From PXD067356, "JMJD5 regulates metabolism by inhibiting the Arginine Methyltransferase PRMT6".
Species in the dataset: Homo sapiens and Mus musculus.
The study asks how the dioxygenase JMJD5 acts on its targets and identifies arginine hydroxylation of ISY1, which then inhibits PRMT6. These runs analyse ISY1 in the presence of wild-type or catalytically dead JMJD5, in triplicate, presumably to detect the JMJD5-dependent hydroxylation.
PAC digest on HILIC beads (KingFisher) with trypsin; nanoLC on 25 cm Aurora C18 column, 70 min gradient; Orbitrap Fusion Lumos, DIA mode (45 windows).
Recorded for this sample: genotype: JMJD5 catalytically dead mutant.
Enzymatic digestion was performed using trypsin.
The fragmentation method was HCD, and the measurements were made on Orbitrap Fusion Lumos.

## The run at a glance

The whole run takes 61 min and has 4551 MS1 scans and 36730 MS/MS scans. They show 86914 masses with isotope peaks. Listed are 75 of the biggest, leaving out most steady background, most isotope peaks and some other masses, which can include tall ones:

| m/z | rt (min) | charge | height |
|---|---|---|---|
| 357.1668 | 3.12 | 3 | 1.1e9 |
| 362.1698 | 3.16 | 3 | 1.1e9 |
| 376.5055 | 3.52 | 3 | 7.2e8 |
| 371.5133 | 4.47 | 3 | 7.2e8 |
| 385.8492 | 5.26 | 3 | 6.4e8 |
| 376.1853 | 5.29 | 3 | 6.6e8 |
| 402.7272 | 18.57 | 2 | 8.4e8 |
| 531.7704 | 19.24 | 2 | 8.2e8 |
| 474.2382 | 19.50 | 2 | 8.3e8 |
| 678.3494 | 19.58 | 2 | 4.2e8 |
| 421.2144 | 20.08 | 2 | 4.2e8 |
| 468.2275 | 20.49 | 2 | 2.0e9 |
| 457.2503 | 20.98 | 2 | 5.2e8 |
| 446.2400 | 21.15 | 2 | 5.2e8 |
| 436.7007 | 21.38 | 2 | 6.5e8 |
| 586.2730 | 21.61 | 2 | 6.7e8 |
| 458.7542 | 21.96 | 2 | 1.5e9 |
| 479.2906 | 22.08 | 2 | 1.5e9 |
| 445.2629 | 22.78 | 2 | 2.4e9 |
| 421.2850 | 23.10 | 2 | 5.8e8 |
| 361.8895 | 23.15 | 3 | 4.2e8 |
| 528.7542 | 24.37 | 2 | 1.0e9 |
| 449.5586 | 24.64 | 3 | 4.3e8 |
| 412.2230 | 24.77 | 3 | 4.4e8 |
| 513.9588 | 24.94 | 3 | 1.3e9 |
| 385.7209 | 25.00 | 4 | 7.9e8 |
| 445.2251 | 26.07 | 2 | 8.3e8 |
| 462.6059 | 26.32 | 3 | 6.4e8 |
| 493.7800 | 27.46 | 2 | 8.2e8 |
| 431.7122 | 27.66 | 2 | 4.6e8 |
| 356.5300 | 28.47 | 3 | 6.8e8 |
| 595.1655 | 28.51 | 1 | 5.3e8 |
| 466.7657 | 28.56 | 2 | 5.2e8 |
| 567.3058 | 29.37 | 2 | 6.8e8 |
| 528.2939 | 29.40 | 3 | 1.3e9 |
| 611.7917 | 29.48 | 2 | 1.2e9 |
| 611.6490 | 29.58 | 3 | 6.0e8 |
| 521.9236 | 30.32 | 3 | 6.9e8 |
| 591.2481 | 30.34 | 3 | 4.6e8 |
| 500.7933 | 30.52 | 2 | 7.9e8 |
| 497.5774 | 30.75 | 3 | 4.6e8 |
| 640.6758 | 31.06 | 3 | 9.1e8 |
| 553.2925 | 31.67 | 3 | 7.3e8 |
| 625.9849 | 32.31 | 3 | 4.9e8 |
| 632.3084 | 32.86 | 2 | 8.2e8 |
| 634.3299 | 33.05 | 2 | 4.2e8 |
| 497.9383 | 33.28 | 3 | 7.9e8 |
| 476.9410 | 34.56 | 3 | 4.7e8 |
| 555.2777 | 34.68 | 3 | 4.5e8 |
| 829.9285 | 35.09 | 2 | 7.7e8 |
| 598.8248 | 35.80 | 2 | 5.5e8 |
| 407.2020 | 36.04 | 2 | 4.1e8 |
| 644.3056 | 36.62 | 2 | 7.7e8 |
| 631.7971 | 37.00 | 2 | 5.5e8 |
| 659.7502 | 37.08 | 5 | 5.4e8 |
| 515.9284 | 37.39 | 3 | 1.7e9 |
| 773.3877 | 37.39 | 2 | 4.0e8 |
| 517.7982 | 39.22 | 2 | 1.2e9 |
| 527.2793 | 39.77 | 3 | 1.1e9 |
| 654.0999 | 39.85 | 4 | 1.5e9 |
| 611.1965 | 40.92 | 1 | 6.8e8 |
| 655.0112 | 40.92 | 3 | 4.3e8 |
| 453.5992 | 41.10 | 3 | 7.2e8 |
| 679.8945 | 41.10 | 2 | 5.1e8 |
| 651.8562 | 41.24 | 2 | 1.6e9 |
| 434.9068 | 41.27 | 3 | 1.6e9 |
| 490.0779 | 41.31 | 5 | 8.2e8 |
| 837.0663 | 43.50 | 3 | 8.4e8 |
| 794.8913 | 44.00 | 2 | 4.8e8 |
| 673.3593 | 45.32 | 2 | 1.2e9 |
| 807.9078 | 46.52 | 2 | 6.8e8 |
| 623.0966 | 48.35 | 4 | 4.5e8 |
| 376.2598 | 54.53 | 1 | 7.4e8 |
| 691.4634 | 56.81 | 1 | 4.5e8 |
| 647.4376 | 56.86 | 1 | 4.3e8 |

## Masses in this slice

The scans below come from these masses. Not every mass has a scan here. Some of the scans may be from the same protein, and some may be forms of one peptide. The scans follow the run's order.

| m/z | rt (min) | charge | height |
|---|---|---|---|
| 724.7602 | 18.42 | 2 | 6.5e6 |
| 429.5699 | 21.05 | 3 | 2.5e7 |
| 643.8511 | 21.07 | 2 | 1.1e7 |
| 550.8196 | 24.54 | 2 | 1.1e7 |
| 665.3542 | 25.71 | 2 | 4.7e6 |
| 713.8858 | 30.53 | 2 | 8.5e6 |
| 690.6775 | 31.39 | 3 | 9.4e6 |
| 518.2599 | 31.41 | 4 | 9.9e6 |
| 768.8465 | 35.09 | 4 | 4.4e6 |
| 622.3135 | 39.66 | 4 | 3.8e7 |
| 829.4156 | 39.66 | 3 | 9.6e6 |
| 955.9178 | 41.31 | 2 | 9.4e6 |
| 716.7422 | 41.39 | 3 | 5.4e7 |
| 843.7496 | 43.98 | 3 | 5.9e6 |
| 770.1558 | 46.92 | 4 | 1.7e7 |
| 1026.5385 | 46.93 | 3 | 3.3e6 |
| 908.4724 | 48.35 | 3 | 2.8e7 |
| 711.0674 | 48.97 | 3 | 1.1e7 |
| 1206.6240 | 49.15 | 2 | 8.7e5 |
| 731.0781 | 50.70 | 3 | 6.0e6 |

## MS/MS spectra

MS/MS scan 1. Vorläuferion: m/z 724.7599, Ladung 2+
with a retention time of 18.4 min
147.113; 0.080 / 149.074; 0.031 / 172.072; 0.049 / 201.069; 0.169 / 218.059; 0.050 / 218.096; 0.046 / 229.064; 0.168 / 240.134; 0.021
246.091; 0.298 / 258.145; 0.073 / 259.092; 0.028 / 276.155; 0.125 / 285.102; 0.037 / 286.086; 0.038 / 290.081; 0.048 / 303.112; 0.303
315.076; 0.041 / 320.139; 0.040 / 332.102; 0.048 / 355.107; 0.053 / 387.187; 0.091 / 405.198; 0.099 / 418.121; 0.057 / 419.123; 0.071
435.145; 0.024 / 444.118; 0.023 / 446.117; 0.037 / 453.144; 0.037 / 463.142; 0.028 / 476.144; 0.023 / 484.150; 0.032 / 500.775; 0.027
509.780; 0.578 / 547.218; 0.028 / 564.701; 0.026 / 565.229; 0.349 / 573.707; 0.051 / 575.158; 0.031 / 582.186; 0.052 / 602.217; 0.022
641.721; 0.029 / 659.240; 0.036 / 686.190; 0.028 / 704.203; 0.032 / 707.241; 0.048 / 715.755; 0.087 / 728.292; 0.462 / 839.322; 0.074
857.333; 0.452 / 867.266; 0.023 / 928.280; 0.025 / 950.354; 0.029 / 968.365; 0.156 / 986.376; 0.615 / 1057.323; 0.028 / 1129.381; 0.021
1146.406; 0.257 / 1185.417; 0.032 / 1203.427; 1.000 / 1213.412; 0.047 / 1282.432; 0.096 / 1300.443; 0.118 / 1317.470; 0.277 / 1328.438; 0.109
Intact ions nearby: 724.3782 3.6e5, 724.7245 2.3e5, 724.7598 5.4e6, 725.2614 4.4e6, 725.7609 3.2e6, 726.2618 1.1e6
Interpretation: MNGC[+57.0215]EEYC[+57.0215]EEK
Probability correct: 0.99
Next best: none
Identified fragments: 147.11: y1, 172.07: int(NG), 218.06: int(GC[+57.0215]), 218.10: a2, 229.06: b2-17, 246.09: b2, 258.15: y2-18, 259.09: int(EE), 276.16: y2, 285.10: b3-18, 286.09: b3-17, 290.08: int(C[+57.0215]E), 303.11: b3, 332.10: int(NGC[+57.0215]), 387.19: y3-18, 405.20: y3, 419.12: int(C[+57.0215]EE), 435.15: a4, 446.12: b4-17, 453.14: int(EYC[+57.0215]), 463.14: b4, 476.14: int(GC[+57.0215]EE), 547.22: y4-18, 564.70: y8-18^2, 565.23: y4, 573.71: y8^2, 575.16: b5-17, 582.19: int(C[+57.0215]EEY), 602.22: y9^2, 659.24: y10^2, 704.20: b6-17, 715.76: precursor-18^2, 728.29: y5, 839.32: y6-18, 857.33: y6, 867.27: b7-17, 968.37: y7-18, 986.38: y7, 1129.38: y8-17, 1146.41: y8, 1185.42: y9-18, 1203.43: y9, 1300.44: y10-17, 1317.47: y10

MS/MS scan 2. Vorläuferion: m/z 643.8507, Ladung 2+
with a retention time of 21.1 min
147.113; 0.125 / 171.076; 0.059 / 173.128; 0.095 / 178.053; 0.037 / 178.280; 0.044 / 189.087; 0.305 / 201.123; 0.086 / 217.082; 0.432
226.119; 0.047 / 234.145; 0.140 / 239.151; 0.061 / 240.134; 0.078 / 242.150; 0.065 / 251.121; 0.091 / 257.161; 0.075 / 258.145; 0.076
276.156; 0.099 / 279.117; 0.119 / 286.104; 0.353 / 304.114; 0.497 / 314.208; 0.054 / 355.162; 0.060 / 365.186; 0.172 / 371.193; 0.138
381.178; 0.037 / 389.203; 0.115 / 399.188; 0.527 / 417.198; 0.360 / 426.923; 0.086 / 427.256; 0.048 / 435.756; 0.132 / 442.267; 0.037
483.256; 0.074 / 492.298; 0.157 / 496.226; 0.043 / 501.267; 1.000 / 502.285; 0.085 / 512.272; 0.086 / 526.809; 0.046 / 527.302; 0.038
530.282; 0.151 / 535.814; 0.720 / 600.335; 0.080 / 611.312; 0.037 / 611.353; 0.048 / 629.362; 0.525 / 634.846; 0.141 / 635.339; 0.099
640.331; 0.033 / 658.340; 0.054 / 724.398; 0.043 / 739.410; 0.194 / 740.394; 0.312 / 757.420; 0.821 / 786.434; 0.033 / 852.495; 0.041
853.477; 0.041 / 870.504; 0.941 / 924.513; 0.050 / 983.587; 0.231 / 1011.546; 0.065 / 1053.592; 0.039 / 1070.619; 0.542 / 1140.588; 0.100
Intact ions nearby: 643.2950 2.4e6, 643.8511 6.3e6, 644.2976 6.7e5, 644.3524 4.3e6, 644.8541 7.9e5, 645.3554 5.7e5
Interpretation: SESLIQKPQEK
Probability correct: 0.99
Next best: none
Identified fragments: 147.11: y1, 173.13: int(SL-28), 189.09: a2, 201.12: int(SL), 217.08: b2, 226.12: int(PQ), 242.15: int(IQ), 257.16: int(QK), 258.15: y2-18, 276.16: y2, 286.10: b3-18, 304.11: b3, 314.21: int(SLI), 355.16: int(PQE), 389.20: a4, 399.19: b4-18, 417.20: b4, 435.76: y7^2, 442.27: int(SLIQ), 483.26: y4-18, 492.30: y8^2, 501.27: y4, 502.29: a5, 512.27: b5-18, 526.81: y9-18^2, 527.30: y9-17^2, 530.28: b5, 535.81: y9^2, 600.34: y10^2, 611.35: y5-18, 629.36: y5, 634.85: precursor-18^2, 635.34: precursor-17^2, 640.33: b6-18, 658.34: b6, 739.41: y6-18, 740.39: y6-17, 757.42: y6, 786.43: b7, 852.50: y7-18, 853.48: y7-17, 870.50: y7, 983.59: y8, 1011.55: b9, 1053.59: y9-17, 1070.62: y9, 1140.59: b10

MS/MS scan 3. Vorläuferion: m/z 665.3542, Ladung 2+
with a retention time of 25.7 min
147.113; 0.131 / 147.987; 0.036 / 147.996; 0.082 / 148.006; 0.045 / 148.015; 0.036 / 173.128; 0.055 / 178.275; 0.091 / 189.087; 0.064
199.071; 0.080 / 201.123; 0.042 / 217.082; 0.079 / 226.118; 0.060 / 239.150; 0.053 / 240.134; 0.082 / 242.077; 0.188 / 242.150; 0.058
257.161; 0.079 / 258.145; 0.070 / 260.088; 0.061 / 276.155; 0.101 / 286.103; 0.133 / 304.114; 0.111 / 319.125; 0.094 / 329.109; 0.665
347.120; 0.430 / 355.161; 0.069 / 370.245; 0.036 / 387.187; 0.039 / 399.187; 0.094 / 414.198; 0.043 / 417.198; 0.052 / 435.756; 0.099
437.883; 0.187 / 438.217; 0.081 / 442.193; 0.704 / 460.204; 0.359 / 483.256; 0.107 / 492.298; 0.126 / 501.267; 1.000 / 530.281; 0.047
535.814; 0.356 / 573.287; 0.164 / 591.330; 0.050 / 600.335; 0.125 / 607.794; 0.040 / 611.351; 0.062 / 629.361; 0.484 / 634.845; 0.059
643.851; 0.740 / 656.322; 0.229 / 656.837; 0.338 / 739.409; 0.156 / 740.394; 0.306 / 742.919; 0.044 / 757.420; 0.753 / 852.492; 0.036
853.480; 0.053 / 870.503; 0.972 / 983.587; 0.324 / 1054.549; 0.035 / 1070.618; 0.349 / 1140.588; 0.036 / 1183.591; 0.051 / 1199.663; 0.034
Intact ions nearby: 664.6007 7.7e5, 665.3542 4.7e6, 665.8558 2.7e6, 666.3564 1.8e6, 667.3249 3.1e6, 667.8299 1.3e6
Against scan 2, the neutral mass is about 43.01 Da heavier. The peaks in common include that scan's y6, y7, y7^2, y8, y8^2, y9, y9^2 and y10^2. Shifted by that mass: scan 2's b2 to 260.09, b3 to 347.12, b4 to 460.20, b5 to 573.29, b9 to 1054.55.
Interpretation: [+43.0058]-SESLIQKPQEK
Probability correct: 0.90
Next best: none
Identified fragments: 147.11: y1, 173.13: int(SL-28), 189.09: int(ES-28), 199.07: int(ES-18), 201.12: int(SL), 217.08: int(ES), 226.12: int(PQ), 242.08: b2-18, 242.15: int(IQ), 257.16: int(QK), 258.15: y2-18, 260.09: b2, 276.16: y2, 319.13: a3, 329.11: b3-18, 347.12: b3, 355.16: int(PQE), 370.25: int(IQK), 387.19: y3-17, 435.76: y7^2, 442.19: b4-18, 460.20: b4, 483.26: y4-18, 492.30: y8^2, 501.27: y4, 535.81: y9^2, 573.29: b5, 591.33: y10-18^2, 600.34: y10^2, 611.35: y5-18, 629.36: y5, 656.84: precursor-17^2, 739.41: y6-18, 740.39: y6-17, 757.42: y6, 852.49: y7-18, 853.48: y7-17, 870.50: y7, 983.59: y8, 1054.55: b9, 1070.62: y9, 1183.59: b10, 1199.66: y10

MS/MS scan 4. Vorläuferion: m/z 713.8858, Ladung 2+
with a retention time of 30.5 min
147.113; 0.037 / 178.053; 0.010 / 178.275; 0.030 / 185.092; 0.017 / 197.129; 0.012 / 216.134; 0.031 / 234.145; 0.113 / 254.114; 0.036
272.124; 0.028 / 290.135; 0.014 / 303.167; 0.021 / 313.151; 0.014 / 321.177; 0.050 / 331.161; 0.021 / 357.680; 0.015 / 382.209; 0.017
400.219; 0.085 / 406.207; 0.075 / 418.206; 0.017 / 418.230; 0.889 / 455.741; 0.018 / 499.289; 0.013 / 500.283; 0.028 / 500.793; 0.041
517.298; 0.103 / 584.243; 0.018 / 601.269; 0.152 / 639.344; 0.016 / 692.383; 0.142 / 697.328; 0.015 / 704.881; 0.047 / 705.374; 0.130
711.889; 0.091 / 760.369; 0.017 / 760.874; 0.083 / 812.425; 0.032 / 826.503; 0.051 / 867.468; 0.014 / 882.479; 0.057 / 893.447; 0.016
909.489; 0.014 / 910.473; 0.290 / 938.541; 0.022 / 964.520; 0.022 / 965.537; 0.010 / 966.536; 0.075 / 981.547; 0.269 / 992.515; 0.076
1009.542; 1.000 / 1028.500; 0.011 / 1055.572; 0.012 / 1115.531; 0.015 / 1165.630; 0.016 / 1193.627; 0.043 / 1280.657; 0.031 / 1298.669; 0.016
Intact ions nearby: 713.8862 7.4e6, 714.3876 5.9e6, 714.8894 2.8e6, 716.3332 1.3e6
Interpretation: [+43.0058]-ATRNDLPVVPSSK
Probability correct: 0.75
Next best: none
Identified fragments: 147.11: y1, 185.09: int(PS), 197.13: int(PV), 216.13: y2-18, 234.15: y2, 254.11: int(PSS-18), 272.12: int(PSS), 303.17: y3-18, 321.18: y3, 357.68: b6^2, 400.22: y4-18, 406.21: b7^2, 418.23: y4, 455.74: b8^2, 499.29: y5-18, 517.30: y5, 584.24: b5-17, 601.27: b5, 697.33: b6-17, 704.88: precursor-18^2, 705.37: precursor-17^2, 826.50: y8, 882.48: a8, 893.45: b8-17, 910.47: b8, 981.55: a9, 992.52: b9-17, 1009.54: b9, 1055.57: y10, 1165.63: a11, 1193.63: b11, 1280.66: b12

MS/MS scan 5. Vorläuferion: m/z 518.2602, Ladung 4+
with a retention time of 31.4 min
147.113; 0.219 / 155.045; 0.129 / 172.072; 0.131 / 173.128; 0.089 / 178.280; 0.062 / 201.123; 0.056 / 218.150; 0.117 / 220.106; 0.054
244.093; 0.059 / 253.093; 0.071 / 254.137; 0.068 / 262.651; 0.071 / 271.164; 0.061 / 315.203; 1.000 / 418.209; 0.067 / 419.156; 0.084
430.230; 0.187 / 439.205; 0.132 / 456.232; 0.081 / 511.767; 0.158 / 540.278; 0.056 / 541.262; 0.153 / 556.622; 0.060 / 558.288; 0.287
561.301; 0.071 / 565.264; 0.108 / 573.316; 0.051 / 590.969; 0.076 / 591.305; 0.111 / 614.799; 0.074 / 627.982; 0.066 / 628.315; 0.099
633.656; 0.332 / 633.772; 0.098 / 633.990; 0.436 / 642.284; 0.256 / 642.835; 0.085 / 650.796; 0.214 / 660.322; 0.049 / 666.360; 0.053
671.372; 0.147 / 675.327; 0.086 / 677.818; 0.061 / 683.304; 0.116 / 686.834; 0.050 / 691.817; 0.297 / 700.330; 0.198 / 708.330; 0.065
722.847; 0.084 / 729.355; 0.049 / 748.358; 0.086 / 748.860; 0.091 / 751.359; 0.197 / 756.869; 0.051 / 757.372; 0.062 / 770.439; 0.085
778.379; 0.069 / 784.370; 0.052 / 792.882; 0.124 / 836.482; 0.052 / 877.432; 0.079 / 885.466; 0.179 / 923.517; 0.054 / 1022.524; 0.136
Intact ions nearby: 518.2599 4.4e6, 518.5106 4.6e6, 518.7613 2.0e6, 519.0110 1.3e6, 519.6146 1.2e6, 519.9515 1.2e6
Interpretation: GNQRIGC[+57.0215]YVHDVIQDPAK
Probability correct: 0.99
Next best: none
Identified fragments: 147.11: y1, 155.05: b2-17, 172.07: b2, 201.12: y2-17, 218.15: y2, 220.11: b4-17^2, 244.09: int(QD), 253.09: int(HD), 315.20: y3, 430.23: y4, 439.21: b4-17, 456.23: b4, 511.77: y9^2, 540.28: y5-18, 541.26: y5-17, 558.29: y5, 561.30: y10^2, 590.97: y15^3, 591.31: y15^3 M+1, 633.66: y16^3, 633.99: y16^3 M+1, 642.28: b11-17^2, 642.84: y11^2, 650.80: b11^2, 671.37: y6, 691.82: b12-17^2, 700.33: b12^2, 722.85: y12^2, 748.36: b13-17^2, 748.86: b13-17^2 M+1, 751.36: y13^2, 756.87: b13^2, 757.37: b13^2 M+1, 770.44: y7, 877.43: y15-17^2, 885.47: y8, 1022.52: y9

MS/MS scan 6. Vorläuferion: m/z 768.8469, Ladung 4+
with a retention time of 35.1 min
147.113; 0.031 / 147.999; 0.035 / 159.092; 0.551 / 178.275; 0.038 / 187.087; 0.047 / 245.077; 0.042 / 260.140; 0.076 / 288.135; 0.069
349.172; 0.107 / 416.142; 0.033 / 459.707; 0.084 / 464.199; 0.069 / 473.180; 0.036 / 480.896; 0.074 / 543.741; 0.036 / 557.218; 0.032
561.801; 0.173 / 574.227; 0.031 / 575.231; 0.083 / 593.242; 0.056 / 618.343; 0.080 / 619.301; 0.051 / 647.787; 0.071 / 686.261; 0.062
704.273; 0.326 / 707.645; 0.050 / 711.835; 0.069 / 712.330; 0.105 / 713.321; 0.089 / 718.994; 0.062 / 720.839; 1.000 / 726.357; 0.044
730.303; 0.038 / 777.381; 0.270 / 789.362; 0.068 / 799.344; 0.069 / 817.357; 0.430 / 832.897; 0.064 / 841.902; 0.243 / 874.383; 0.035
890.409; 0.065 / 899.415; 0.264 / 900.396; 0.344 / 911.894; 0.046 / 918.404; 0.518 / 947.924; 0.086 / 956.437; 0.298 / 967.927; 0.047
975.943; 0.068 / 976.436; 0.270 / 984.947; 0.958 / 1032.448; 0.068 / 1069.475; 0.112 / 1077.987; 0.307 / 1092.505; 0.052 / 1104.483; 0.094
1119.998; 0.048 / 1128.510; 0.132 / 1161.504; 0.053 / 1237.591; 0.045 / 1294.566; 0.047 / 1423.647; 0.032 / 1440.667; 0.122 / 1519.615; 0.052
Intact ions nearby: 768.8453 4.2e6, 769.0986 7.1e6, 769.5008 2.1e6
Interpretation: KTDDDEITWGNDELPIERTNHEDSDK
Probability correct: 0.99
Next best: none
Identified fragments: 147.11: y1, 159.09: imm. W, 245.08: int(DE), 260.14: int(TW-28), 288.14: int(TW), 349.17: y3, 416.14: int(GNDE), 459.71: b8^2, 464.20: y4, 473.18: int(WGND), 480.90: y12^3, 543.74: b9-18^2, 557.22: b5-18, 575.23: b5, 593.24: y5, 686.26: b6-18, 704.27: b6, 711.84: y12-18^2, 712.33: y12-17^2, 718.99: y18^3, 720.84: y12^2, 730.30: y6, 777.38: y13^2, 789.36: a7, 799.34: b7-18, 817.36: b7, 832.90: y14-18^2, 841.90: y14^2, 890.41: y15-18^2, 899.42: y15^2, 900.40: b8-18, 918.40: b8, 947.92: y16-17^2, 956.44: y16^2, 975.94: y17-18^2, 976.44: y17-17^2, 984.95: y17^2, 1069.48: y18-17^2, 1077.99: y18^2, 1104.48: b9, 1120.00: y19-17^2, 1128.51: y19^2, 1161.50: b10, 1423.65: y12-17, 1440.67: y12, 1519.62: b13

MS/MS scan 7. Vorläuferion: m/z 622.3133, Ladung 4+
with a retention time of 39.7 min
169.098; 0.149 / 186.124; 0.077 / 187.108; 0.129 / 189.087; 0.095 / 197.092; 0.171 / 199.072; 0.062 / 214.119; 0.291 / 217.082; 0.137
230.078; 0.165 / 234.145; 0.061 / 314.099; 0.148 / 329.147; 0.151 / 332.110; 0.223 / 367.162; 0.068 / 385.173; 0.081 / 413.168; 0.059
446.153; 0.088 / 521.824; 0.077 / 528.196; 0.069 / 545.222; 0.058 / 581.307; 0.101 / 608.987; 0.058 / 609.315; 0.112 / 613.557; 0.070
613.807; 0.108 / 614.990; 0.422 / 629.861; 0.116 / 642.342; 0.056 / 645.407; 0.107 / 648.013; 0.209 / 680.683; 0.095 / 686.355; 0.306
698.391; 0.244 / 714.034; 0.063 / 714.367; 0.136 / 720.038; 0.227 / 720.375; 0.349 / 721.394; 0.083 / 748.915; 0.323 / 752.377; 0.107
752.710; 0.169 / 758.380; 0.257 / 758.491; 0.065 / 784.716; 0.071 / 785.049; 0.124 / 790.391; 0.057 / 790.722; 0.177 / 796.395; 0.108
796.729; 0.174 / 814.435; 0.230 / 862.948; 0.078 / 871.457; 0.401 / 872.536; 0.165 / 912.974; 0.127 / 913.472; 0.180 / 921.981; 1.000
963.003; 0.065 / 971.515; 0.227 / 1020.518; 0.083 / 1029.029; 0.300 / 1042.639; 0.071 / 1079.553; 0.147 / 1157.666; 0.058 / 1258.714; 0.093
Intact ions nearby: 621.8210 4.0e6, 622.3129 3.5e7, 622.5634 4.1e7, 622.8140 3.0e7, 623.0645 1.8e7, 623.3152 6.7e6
Interpretation: VNDTDVTNMTHTDAVNLLRAASK
Probability correct: 0.99
Next best: none
Identified fragments: 186.12: a2, 189.09: int(DT-28), 197.09: b2-17, 199.07: int(DT-18), 214.12: b2, 217.08: int(DT), 230.08: int(ND), 234.15: y2, 314.10: int(DTD-18), 329.15: b3, 332.11: int(DTD), 413.17: b4-17, 446.15: int(NDTD), 521.82: y10^2, 528.20: b5-17, 545.22: b5, 581.31: y16^3, 614.99: y17^3, 629.86: y12^2, 645.41: y6, 648.01: y18^3, 686.36: y19^3, 698.39: y13^2, 720.04: y20^3, 720.38: y20^3 M+1, 748.92: y14^2, 758.38: y21^3, 758.49: y7, 796.40: y22^3, 796.73: y22^3 M+1, 814.44: y15^2, 862.95: y16-17^2, 871.46: y16^2, 872.54: y8, 912.97: y17-18^2, 913.47: y17-17^2, 921.98: y17^2, 963.00: y18-17^2, 971.52: y18^2, 1020.52: y19-17^2, 1029.03: y19^2, 1042.64: y10, 1079.55: y20^2, 1157.67: y11, 1258.71: y12

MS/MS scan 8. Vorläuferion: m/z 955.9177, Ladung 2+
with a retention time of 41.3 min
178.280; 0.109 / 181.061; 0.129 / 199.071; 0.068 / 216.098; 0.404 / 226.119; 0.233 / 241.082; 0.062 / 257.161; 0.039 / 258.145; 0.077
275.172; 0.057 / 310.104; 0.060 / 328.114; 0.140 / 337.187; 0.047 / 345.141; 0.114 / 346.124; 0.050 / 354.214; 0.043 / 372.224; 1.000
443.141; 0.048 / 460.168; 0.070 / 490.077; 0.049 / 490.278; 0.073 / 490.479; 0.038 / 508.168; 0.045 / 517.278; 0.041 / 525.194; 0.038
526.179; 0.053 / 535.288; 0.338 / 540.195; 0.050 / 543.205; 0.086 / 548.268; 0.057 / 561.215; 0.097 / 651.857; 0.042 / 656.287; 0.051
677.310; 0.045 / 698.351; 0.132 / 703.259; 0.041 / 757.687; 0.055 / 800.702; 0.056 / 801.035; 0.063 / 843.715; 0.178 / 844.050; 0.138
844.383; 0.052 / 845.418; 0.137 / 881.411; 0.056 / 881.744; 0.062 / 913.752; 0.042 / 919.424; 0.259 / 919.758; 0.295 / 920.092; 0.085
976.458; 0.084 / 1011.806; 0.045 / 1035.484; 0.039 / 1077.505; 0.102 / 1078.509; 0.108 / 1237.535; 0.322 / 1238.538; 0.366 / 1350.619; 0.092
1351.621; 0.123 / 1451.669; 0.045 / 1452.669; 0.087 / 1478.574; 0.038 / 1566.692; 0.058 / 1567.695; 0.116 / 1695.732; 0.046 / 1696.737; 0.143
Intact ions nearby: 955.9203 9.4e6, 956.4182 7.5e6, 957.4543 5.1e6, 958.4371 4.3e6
Interpretation: SQEDTIC[+57.0215]TMFYYPQK
Probability correct: 0.99
Next best: none
Identified fragments: 199.07: b2-17, 216.10: b2, 226.12: int(PQ), 257.16: y2-18, 258.15: y2-17, 275.17: y2, 328.11: b3-17, 345.14: b3, 346.12: int(EDT), 354.21: y3-18, 372.22: y3, 443.14: b4-17, 460.17: b4, 517.28: y4-18, 535.29: y4, 540.20: int(C[+57.0215]TMF), 543.21: b5-18, 561.22: b5, 656.29: b6-18, 698.35: y5, 845.42: y6, 976.46: y7, 1077.51: y8, 1078.51: y8 M+1, 1237.54: y9, 1238.54: y9 M+1, 1350.62: y10, 1351.62: y10 M+1, 1451.67: y11, 1566.69: y12, 1695.73: y13

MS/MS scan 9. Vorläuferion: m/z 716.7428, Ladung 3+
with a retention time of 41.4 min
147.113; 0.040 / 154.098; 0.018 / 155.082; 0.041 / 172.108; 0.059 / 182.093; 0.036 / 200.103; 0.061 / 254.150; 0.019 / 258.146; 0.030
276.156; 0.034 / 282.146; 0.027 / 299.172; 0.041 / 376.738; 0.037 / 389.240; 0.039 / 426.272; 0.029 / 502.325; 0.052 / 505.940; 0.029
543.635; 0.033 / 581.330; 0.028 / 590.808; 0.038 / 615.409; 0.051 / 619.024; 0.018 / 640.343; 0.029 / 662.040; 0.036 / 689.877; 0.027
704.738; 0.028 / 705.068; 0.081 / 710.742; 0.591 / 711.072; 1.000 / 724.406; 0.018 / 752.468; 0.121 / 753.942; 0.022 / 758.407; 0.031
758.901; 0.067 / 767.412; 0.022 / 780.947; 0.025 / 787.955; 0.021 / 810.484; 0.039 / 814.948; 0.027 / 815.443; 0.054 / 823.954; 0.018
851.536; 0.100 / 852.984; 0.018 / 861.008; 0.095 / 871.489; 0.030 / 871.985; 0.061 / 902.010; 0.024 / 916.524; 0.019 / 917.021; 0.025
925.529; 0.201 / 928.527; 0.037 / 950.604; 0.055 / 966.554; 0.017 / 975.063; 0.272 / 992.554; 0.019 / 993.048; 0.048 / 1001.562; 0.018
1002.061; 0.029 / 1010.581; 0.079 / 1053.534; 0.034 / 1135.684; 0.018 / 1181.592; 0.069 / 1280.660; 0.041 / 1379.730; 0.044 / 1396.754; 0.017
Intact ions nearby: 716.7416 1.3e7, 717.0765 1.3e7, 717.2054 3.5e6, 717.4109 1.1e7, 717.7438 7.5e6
Interpretation: QAVETLRNTGQVVHLLLEK
Probability correct: 0.99
Next best: none
Identified fragments: 147.11: y1, 172.11: a2, 182.09: b2-18, 200.10: b2, 258.15: y2-18, 276.16: y2, 282.15: b3-17, 299.17: b3, 376.74: y6^2, 389.24: y3, 426.27: y7^2, 502.33: y4, 590.81: b11-18^2, 615.41: y5, 640.34: b12-18^2, 689.88: b13-18^2, 710.74: precursor-18^3, 711.07: precursor-17^3, 752.47: y6, 753.94: y13^2, 758.41: b14-18^2, 758.90: b14-17^2, 767.41: b14^2, 810.48: y14^2, 814.95: b15-18^2, 815.44: b15-17^2, 823.95: b15^2, 851.54: y7, 861.01: y15^2, 871.49: b16-18^2, 871.99: b16-17^2, 916.52: y16-18^2, 917.02: y16-17^2, 925.53: y16^2, 928.53: b17-17^2, 950.60: y8, 966.55: y17-17^2, 975.06: y17^2, 992.55: b18-18^2, 993.05: b18-17^2, 1001.56: b18^2, 1002.06: y18-17^2, 1010.58: y18^2, 1053.53: b10-17, 1135.68: y10, 1181.59: b11-17, 1280.66: b12-17, 1379.73: b13-17, 1396.75: b13

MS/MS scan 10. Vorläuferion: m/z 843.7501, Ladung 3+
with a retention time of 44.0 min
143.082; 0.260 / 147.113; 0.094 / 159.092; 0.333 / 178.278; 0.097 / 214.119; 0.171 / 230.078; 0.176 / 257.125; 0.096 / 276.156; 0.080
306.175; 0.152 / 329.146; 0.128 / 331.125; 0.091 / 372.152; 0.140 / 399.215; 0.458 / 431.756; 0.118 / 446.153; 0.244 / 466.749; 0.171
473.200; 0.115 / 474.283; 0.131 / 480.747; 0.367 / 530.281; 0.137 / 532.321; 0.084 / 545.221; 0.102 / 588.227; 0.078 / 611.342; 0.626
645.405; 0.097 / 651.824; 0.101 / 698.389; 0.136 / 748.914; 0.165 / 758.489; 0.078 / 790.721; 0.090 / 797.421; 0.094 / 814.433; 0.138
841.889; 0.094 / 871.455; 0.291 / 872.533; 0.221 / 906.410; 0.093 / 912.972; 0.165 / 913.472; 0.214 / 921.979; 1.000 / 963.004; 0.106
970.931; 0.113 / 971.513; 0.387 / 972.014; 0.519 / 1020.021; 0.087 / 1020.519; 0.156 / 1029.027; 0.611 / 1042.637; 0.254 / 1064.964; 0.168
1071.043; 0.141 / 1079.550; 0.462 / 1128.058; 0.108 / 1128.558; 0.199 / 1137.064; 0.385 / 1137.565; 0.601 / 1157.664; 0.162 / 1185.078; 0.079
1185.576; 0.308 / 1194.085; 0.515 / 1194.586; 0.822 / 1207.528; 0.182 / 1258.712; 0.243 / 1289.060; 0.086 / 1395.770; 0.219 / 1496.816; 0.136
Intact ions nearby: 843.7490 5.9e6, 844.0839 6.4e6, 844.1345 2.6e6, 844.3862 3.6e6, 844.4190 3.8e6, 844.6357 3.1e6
Compared with scan 7, this peptide measures about 43.00 Da heavier. Recurring here: that scan's y13^2, y14^2, y15^2, y16^2, y17^2, y18^2, y19^2 and y20^2. Shifted by that mass: that scan's b2 to 257.13, b3 to 372.15, b5 to 588.23.
Interpretation: [+43.0058]-VNDTDVTNMTHTDAVNLLRAASK
Probability correct: 0.75
Next best: none
Identified fragments: 143.08: b1, 147.11: y1, 214.12: int(VN), 230.08: int(ND), 257.13: b2, 331.13: int(NDT), 372.15: b3, 446.15: int(NDTD), 473.20: b4, 532.32: y5, 588.23: b5, 645.41: y6, 698.39: y13^2, 748.91: y14^2, 758.49: y7, 814.43: y15^2, 871.46: y16^2, 872.53: y8, 912.97: y17-18^2, 913.47: y17-17^2, 921.98: y17^2, 963.00: y18-17^2, 971.51: y18^2, 972.01: y18^2 M+1, 1020.02: y19-18^2, 1020.52: y19-17^2, 1029.03: y19^2, 1042.64: y10, 1071.04: y20-17^2, 1079.55: y20^2, 1128.06: y21-18^2, 1128.56: y21-17^2, 1137.06: y21^2, 1137.57: y21^2 M+1, 1157.66: y11, 1185.08: y22-18^2, 1185.58: y22-17^2, 1194.09: y22^2, 1194.59: y22^2 M+1, 1258.71: y12, 1395.77: y13, 1496.82: y14

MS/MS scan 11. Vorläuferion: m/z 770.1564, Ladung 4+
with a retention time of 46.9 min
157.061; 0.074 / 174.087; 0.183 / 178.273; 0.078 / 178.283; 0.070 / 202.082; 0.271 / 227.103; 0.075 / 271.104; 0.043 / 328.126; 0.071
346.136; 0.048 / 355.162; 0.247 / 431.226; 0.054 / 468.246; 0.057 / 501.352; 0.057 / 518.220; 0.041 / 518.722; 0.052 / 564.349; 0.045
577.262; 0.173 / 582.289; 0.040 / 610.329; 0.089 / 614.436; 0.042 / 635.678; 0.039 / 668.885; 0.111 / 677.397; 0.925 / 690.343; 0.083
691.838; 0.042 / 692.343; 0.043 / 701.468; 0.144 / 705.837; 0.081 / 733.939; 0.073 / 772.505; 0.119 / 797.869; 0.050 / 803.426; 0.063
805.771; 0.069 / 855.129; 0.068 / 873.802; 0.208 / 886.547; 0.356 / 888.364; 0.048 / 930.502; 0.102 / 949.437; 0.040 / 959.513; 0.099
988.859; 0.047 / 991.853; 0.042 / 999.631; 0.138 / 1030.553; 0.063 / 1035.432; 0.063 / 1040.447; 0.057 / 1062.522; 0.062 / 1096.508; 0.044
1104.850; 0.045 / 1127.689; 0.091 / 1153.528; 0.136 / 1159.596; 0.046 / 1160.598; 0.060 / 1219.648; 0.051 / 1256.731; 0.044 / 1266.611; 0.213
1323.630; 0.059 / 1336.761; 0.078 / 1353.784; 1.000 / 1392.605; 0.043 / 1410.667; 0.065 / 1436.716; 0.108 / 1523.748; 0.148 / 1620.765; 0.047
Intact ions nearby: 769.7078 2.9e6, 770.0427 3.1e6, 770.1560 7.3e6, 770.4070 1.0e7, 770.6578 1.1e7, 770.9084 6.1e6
Interpretation: NSSGLGFSFSREDNLIPEQINASIVRVK
Probability correct: 0.99
Next best: none
Identified fragments: 174.09: a2, 202.08: b2, 227.10: int(PE), 271.10: b3-18, 328.13: b4-18, 346.14: b4, 355.16: int(PEQ), 468.25: int(IPEQ), 501.35: y4, 564.35: y10^2, 582.29: int(PEQIN), 614.44: y5, 668.89: y12-17^2, 677.40: y12^2, 701.47: y6, 733.94: y13^2, 772.51: y7, 805.77: y21^3, 873.80: y23^3, 886.55: y8, 930.50: y25^3, 959.51: y26^3, 999.63: y9, 1127.69: y10, 1256.73: y11, 1336.76: y12-17, 1353.78: y12
Probable second peptide in the scan: RDENVC[+57.0215]NFLEGGLLIGGSDNK [z=3] - 577.26: y6, 690.34: y7, 803.43: y8, 888.36: b7, 1030.55: y11, 1035.43: b8, 1159.60: y12

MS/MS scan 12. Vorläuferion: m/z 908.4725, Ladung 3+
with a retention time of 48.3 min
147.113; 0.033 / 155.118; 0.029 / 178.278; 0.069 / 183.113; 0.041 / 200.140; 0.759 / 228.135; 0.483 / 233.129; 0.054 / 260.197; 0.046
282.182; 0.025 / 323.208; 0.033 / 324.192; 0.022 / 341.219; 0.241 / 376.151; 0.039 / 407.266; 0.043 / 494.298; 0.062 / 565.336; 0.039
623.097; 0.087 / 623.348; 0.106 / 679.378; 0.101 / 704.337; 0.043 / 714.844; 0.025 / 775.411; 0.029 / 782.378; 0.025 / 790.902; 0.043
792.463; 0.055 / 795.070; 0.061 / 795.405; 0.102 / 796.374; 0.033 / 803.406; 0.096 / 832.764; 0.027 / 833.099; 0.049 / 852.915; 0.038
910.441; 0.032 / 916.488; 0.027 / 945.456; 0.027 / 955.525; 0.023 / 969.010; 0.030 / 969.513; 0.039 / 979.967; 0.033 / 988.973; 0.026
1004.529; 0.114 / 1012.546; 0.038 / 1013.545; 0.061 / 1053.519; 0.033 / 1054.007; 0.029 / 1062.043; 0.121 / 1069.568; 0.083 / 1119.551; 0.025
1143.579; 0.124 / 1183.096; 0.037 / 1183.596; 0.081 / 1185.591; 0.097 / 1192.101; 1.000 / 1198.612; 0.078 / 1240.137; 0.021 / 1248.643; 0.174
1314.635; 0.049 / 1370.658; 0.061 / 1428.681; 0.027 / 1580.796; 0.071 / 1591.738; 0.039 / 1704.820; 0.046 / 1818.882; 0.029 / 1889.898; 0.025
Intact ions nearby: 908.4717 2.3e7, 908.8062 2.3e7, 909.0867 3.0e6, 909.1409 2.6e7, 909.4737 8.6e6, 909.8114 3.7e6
Interpretation: NILPYDATRVPLGDEGGYINASFIK
Probability correct: 0.99
Next best: none
Identified fragments: 147.11: y1, 200.14: a2, 228.14: b2, 260.20: y2, 323.21: b3-18, 324.19: b3-17, 341.22: b3, 376.15: int(PYD), 407.27: y3, 494.30: y4, 565.34: y5, 679.38: y6, 704.34: int(PYDATR), 790.90: y15^2, 792.46: y7, 795.07: y22^3, 795.41: y22^3 M+1, 832.76: y23^3, 833.10: y23^3 M+1, 955.53: y8, 969.01: y18^2, 969.51: y18^2 M+1, 1004.53: y19^2, 1012.55: y9, 1062.04: y20^2, 1069.57: y10, 1143.58: y21^2, 1183.10: y22-18^2, 1183.60: y22-17^2, 1192.10: y22^2, 1198.61: y11, 1240.14: y23-17^2, 1248.64: y23^2, 1370.66: y13, 1580.80: y15

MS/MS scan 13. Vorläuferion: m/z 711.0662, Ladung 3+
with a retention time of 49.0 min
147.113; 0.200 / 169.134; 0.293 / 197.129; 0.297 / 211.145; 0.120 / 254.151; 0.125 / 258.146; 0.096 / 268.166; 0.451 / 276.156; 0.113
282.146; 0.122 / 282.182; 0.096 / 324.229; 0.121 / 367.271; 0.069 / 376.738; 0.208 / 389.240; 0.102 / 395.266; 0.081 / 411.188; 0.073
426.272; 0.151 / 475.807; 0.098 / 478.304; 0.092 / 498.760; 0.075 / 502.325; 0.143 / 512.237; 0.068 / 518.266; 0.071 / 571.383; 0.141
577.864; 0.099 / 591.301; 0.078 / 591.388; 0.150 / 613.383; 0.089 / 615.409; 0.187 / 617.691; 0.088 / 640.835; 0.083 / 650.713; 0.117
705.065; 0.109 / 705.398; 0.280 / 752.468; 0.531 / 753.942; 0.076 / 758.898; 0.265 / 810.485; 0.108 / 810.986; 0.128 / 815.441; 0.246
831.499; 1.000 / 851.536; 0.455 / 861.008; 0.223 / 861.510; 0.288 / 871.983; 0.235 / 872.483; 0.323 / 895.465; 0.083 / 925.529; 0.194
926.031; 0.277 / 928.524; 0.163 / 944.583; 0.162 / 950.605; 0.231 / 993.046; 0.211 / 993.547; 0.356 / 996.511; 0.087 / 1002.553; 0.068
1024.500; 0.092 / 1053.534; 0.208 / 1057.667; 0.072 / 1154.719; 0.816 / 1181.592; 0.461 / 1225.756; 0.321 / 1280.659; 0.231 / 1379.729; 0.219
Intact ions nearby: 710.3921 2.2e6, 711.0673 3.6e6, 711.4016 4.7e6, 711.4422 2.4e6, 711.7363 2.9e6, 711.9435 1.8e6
Compared with scan 9, the neutral mass is about 17.03 Da lighter. Recurring here: that scan's y6^2, y7, y7^2, y8, y13^2, y14^2, y15^2 and y16^2. Moved by the same mass, divided by the ion's charge: that scan's b3 to 282.15, b13 to 1379.73, b14^2 to 758.90, b15^2 to 815.44, b18^2 to 993.05.
Interpretation: [-17.0265]-QAVETLRNTGQVVHLLLEK
Probability correct: 0.99
Next best: none
Identified fragments: 147.11: y1, 254.15: a3, 258.15: y2-18, 276.16: y2, 282.15: b3, 376.74: y6^2, 389.24: y3, 411.19: b4, 426.27: y7^2, 475.81: y8^2, 498.76: b9^2, 502.33: y4, 512.24: b5, 518.27: b10-18^2, 591.30: b11^2, 615.41: y5, 640.84: b12^2, 705.07: precursor-18^3, 705.40: precursor-17^3, 752.47: y6, 753.94: y13^2, 758.90: b14^2, 810.49: y14^2, 810.99: y14^2 M+1, 815.44: b15^2, 851.54: y7, 861.01: y15^2, 861.51: y15^2 M+1, 871.98: b16^2, 872.48: b16^2 M+1, 895.47: b8, 925.53: y16^2, 926.03: y16^2 M+1, 928.52: b17^2, 950.61: y8, 993.05: b18^2, 993.55: b18^2 M+1, 996.51: b9, 1053.53: b10, 1181.59: b11, 1280.66: b12, 1379.73: b13

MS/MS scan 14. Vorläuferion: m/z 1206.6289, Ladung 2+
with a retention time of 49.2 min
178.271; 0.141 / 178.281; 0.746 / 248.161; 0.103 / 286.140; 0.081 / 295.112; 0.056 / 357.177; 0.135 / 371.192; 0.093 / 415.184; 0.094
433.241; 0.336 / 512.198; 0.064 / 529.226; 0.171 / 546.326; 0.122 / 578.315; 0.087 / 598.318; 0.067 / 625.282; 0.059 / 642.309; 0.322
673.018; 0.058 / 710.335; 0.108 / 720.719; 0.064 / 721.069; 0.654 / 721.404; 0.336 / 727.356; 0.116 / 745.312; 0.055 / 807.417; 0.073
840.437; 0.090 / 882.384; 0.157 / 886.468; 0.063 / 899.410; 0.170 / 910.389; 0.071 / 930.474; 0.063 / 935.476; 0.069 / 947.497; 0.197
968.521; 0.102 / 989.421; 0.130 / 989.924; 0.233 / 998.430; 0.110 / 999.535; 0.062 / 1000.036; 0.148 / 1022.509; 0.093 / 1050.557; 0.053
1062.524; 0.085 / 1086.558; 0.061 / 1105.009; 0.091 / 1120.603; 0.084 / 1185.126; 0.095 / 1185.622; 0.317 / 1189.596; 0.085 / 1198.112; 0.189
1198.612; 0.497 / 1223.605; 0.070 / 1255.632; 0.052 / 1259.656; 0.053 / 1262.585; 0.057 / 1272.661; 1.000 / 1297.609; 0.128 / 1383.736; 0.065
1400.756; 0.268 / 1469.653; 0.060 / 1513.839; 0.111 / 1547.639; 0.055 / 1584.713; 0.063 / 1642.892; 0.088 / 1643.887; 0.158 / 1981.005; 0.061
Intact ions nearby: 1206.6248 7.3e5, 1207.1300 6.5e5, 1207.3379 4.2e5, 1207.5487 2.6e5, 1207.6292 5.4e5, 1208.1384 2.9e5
Interpretation: [+43.0058]-ELENLQELKPLDQC[+57.0215]LIGQTK
Probability correct: 0.90
Next best: none
Identified fragments: 248.16: y2, 286.14: b2, 357.18: int(LEN), 371.19: int(LQE), 415.18: b3, 433.24: y4, 512.20: b4-17, 529.23: b4, 546.33: y5, 625.28: b5-17, 642.31: b5, 882.38: b7-17, 899.41: b7, 930.47: y8-17, 947.50: y8, 999.54: y17^2, 1062.52: y9, 1120.60: y19^2, 1198.11: precursor-17^2, 1198.61: precursor-17^2 M+1, 1255.63: y11-17, 1272.66: y11, 1383.74: y12-17, 1400.76: y12, 1513.84: y13, 1642.89: y14, 1643.89: y14 M+1

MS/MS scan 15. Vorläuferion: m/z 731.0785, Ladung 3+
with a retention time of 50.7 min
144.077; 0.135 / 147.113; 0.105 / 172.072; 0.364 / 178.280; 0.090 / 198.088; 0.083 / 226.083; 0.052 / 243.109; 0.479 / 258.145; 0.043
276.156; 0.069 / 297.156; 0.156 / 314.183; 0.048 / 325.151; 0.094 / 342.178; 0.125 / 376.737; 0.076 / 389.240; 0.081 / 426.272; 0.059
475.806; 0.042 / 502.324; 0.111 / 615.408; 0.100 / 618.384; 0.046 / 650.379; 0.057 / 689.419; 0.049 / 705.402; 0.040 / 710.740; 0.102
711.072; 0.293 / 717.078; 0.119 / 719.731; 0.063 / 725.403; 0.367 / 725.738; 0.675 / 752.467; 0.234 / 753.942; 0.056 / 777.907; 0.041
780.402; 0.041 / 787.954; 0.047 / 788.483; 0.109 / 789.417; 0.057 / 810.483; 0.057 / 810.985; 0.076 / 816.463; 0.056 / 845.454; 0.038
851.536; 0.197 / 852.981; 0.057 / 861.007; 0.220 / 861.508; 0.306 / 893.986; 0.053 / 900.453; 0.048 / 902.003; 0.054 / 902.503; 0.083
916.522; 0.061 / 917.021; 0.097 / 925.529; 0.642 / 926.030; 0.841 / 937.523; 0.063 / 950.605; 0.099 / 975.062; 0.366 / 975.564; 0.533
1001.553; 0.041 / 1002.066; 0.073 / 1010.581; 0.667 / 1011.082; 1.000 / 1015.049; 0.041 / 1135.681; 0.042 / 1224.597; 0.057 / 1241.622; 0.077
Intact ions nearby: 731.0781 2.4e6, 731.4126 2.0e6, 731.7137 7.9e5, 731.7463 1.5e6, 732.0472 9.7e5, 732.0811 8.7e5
Against scan 9, the neutral mass is about 43.01 Da heavier. Shared peaks include that scan's y8, y10, y13^2, y14^2, y15^2, y16^2, y17^2 and y18^2. Shifted by that mass, divided by the ion's charge: that scan's b2 to 243.11, b3 to 342.18, b15^2 to 845.45.
Interpretation: [+43.0058]-QAVETLRNTGQVVHLLLEK
Probability correct: 0.85
Next best: none
Identified fragments: 144.08: a1, 147.11: y1, 172.07: b1, 226.08: b2-17, 243.11: b2, 258.15: y2-18, 276.16: y2, 314.18: a3, 325.15: b3-17, 342.18: b3, 376.74: y6^2, 389.24: y3, 426.27: y7^2, 475.81: y8^2, 502.32: y4, 615.41: y5, 650.38: y17^3, 725.40: precursor-17^3, 725.74: precursor-17^3 M+1, 752.47: y6, 753.94: y13^2, 780.40: b14-17^2, 810.48: y14^2, 810.99: y14^2 M+1, 845.45: b15^2, 851.54: y7, 861.01: y15^2, 861.51: y15^2 M+1, 902.00: b16^2, 902.50: b16^2 M+1, 916.52: y16-18^2, 917.02: y16-17^2, 925.53: y16^2, 926.03: y16^2 M+1, 950.61: y8, 975.06: y17^2, 975.56: y17^2 M+1, 1002.07: y18-17^2, 1010.58: y18^2, 1011.08: y18^2 M+1, 1135.68: y10, 1224.60: b11-17, 1241.62: b11

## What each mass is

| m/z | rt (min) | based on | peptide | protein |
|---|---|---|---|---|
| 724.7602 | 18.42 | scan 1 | MNGC[+57.0215]EEYC[+57.0215]EEK | PTPN13 |
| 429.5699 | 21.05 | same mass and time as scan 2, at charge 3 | SESLIQKPQEK | PTPN13 |
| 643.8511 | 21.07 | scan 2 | SESLIQKPQEK | PTPN13 |
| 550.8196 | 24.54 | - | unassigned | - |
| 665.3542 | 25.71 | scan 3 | [+43.0058]-SESLIQKPQEK | PTPN13 |
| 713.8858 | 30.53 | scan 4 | [+43.0058]-ATRNDLPVVPSSK (uncertain) | PTPN13, if the peptide is right |
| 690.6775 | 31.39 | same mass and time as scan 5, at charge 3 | GNQRIGC[+57.0215]YVHDVIQDPAK | PTPN13 |
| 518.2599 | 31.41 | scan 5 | GNQRIGC[+57.0215]YVHDVIQDPAK | PTPN13 |
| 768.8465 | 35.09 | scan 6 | KTDDDEITWGNDELPIERTNHEDSDK | PTPN13 |
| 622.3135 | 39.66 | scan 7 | VNDTDVTNMTHTDAVNLLRAASK | PTPN13 |
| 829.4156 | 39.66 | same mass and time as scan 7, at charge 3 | VNDTDVTNMTHTDAVNLLRAASK | PTPN13 |
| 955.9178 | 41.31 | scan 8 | SQEDTIC[+57.0215]TMFYYPQK | PTPN13 |
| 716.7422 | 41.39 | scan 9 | QAVETLRNTGQVVHLLLEK | PTPN13 |
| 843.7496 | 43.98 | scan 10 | [+43.0058]-VNDTDVTNMTHTDAVNLLRAASK (uncertain) | PTPN13, if the peptide is right |
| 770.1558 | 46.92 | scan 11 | NSSGLGFSFSREDNLIPEQINASIVRVK | PTPN13 |
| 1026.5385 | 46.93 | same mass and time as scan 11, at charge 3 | NSSGLGFSFSREDNLIPEQINASIVRVK | PTPN13 |
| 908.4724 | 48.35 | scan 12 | NILPYDATRVPLGDEGGYINASFIK | PTPN13 |
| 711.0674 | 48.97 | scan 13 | [-17.0265]-QAVETLRNTGQVVHLLLEK | PTPN13 |
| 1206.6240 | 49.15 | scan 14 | [+43.0058]-ELENLQELKPLDQC[+57.0215]LIGQTK | PTPN13 |
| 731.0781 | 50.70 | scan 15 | [+43.0058]-QAVETLRNTGQVVHLLLEK | PTPN13 |

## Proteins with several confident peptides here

- Scans 1, 2, 3, 5, 6, 7, 8, 9, 11, 12, 13, 14 and 15: 10 peptides of Tyrosine-protein phosphatase non-receptor type 13 (PTPN13, Q12923). These scans cover residues 1433-1451, 1507-1534, 1699-1713, 1806-1823, 1837-1859, 2119-2129, 2132-2168, 2216-2235 and 2245-2269 of its 2485 residues. Scans 4 and 10 may belong here too.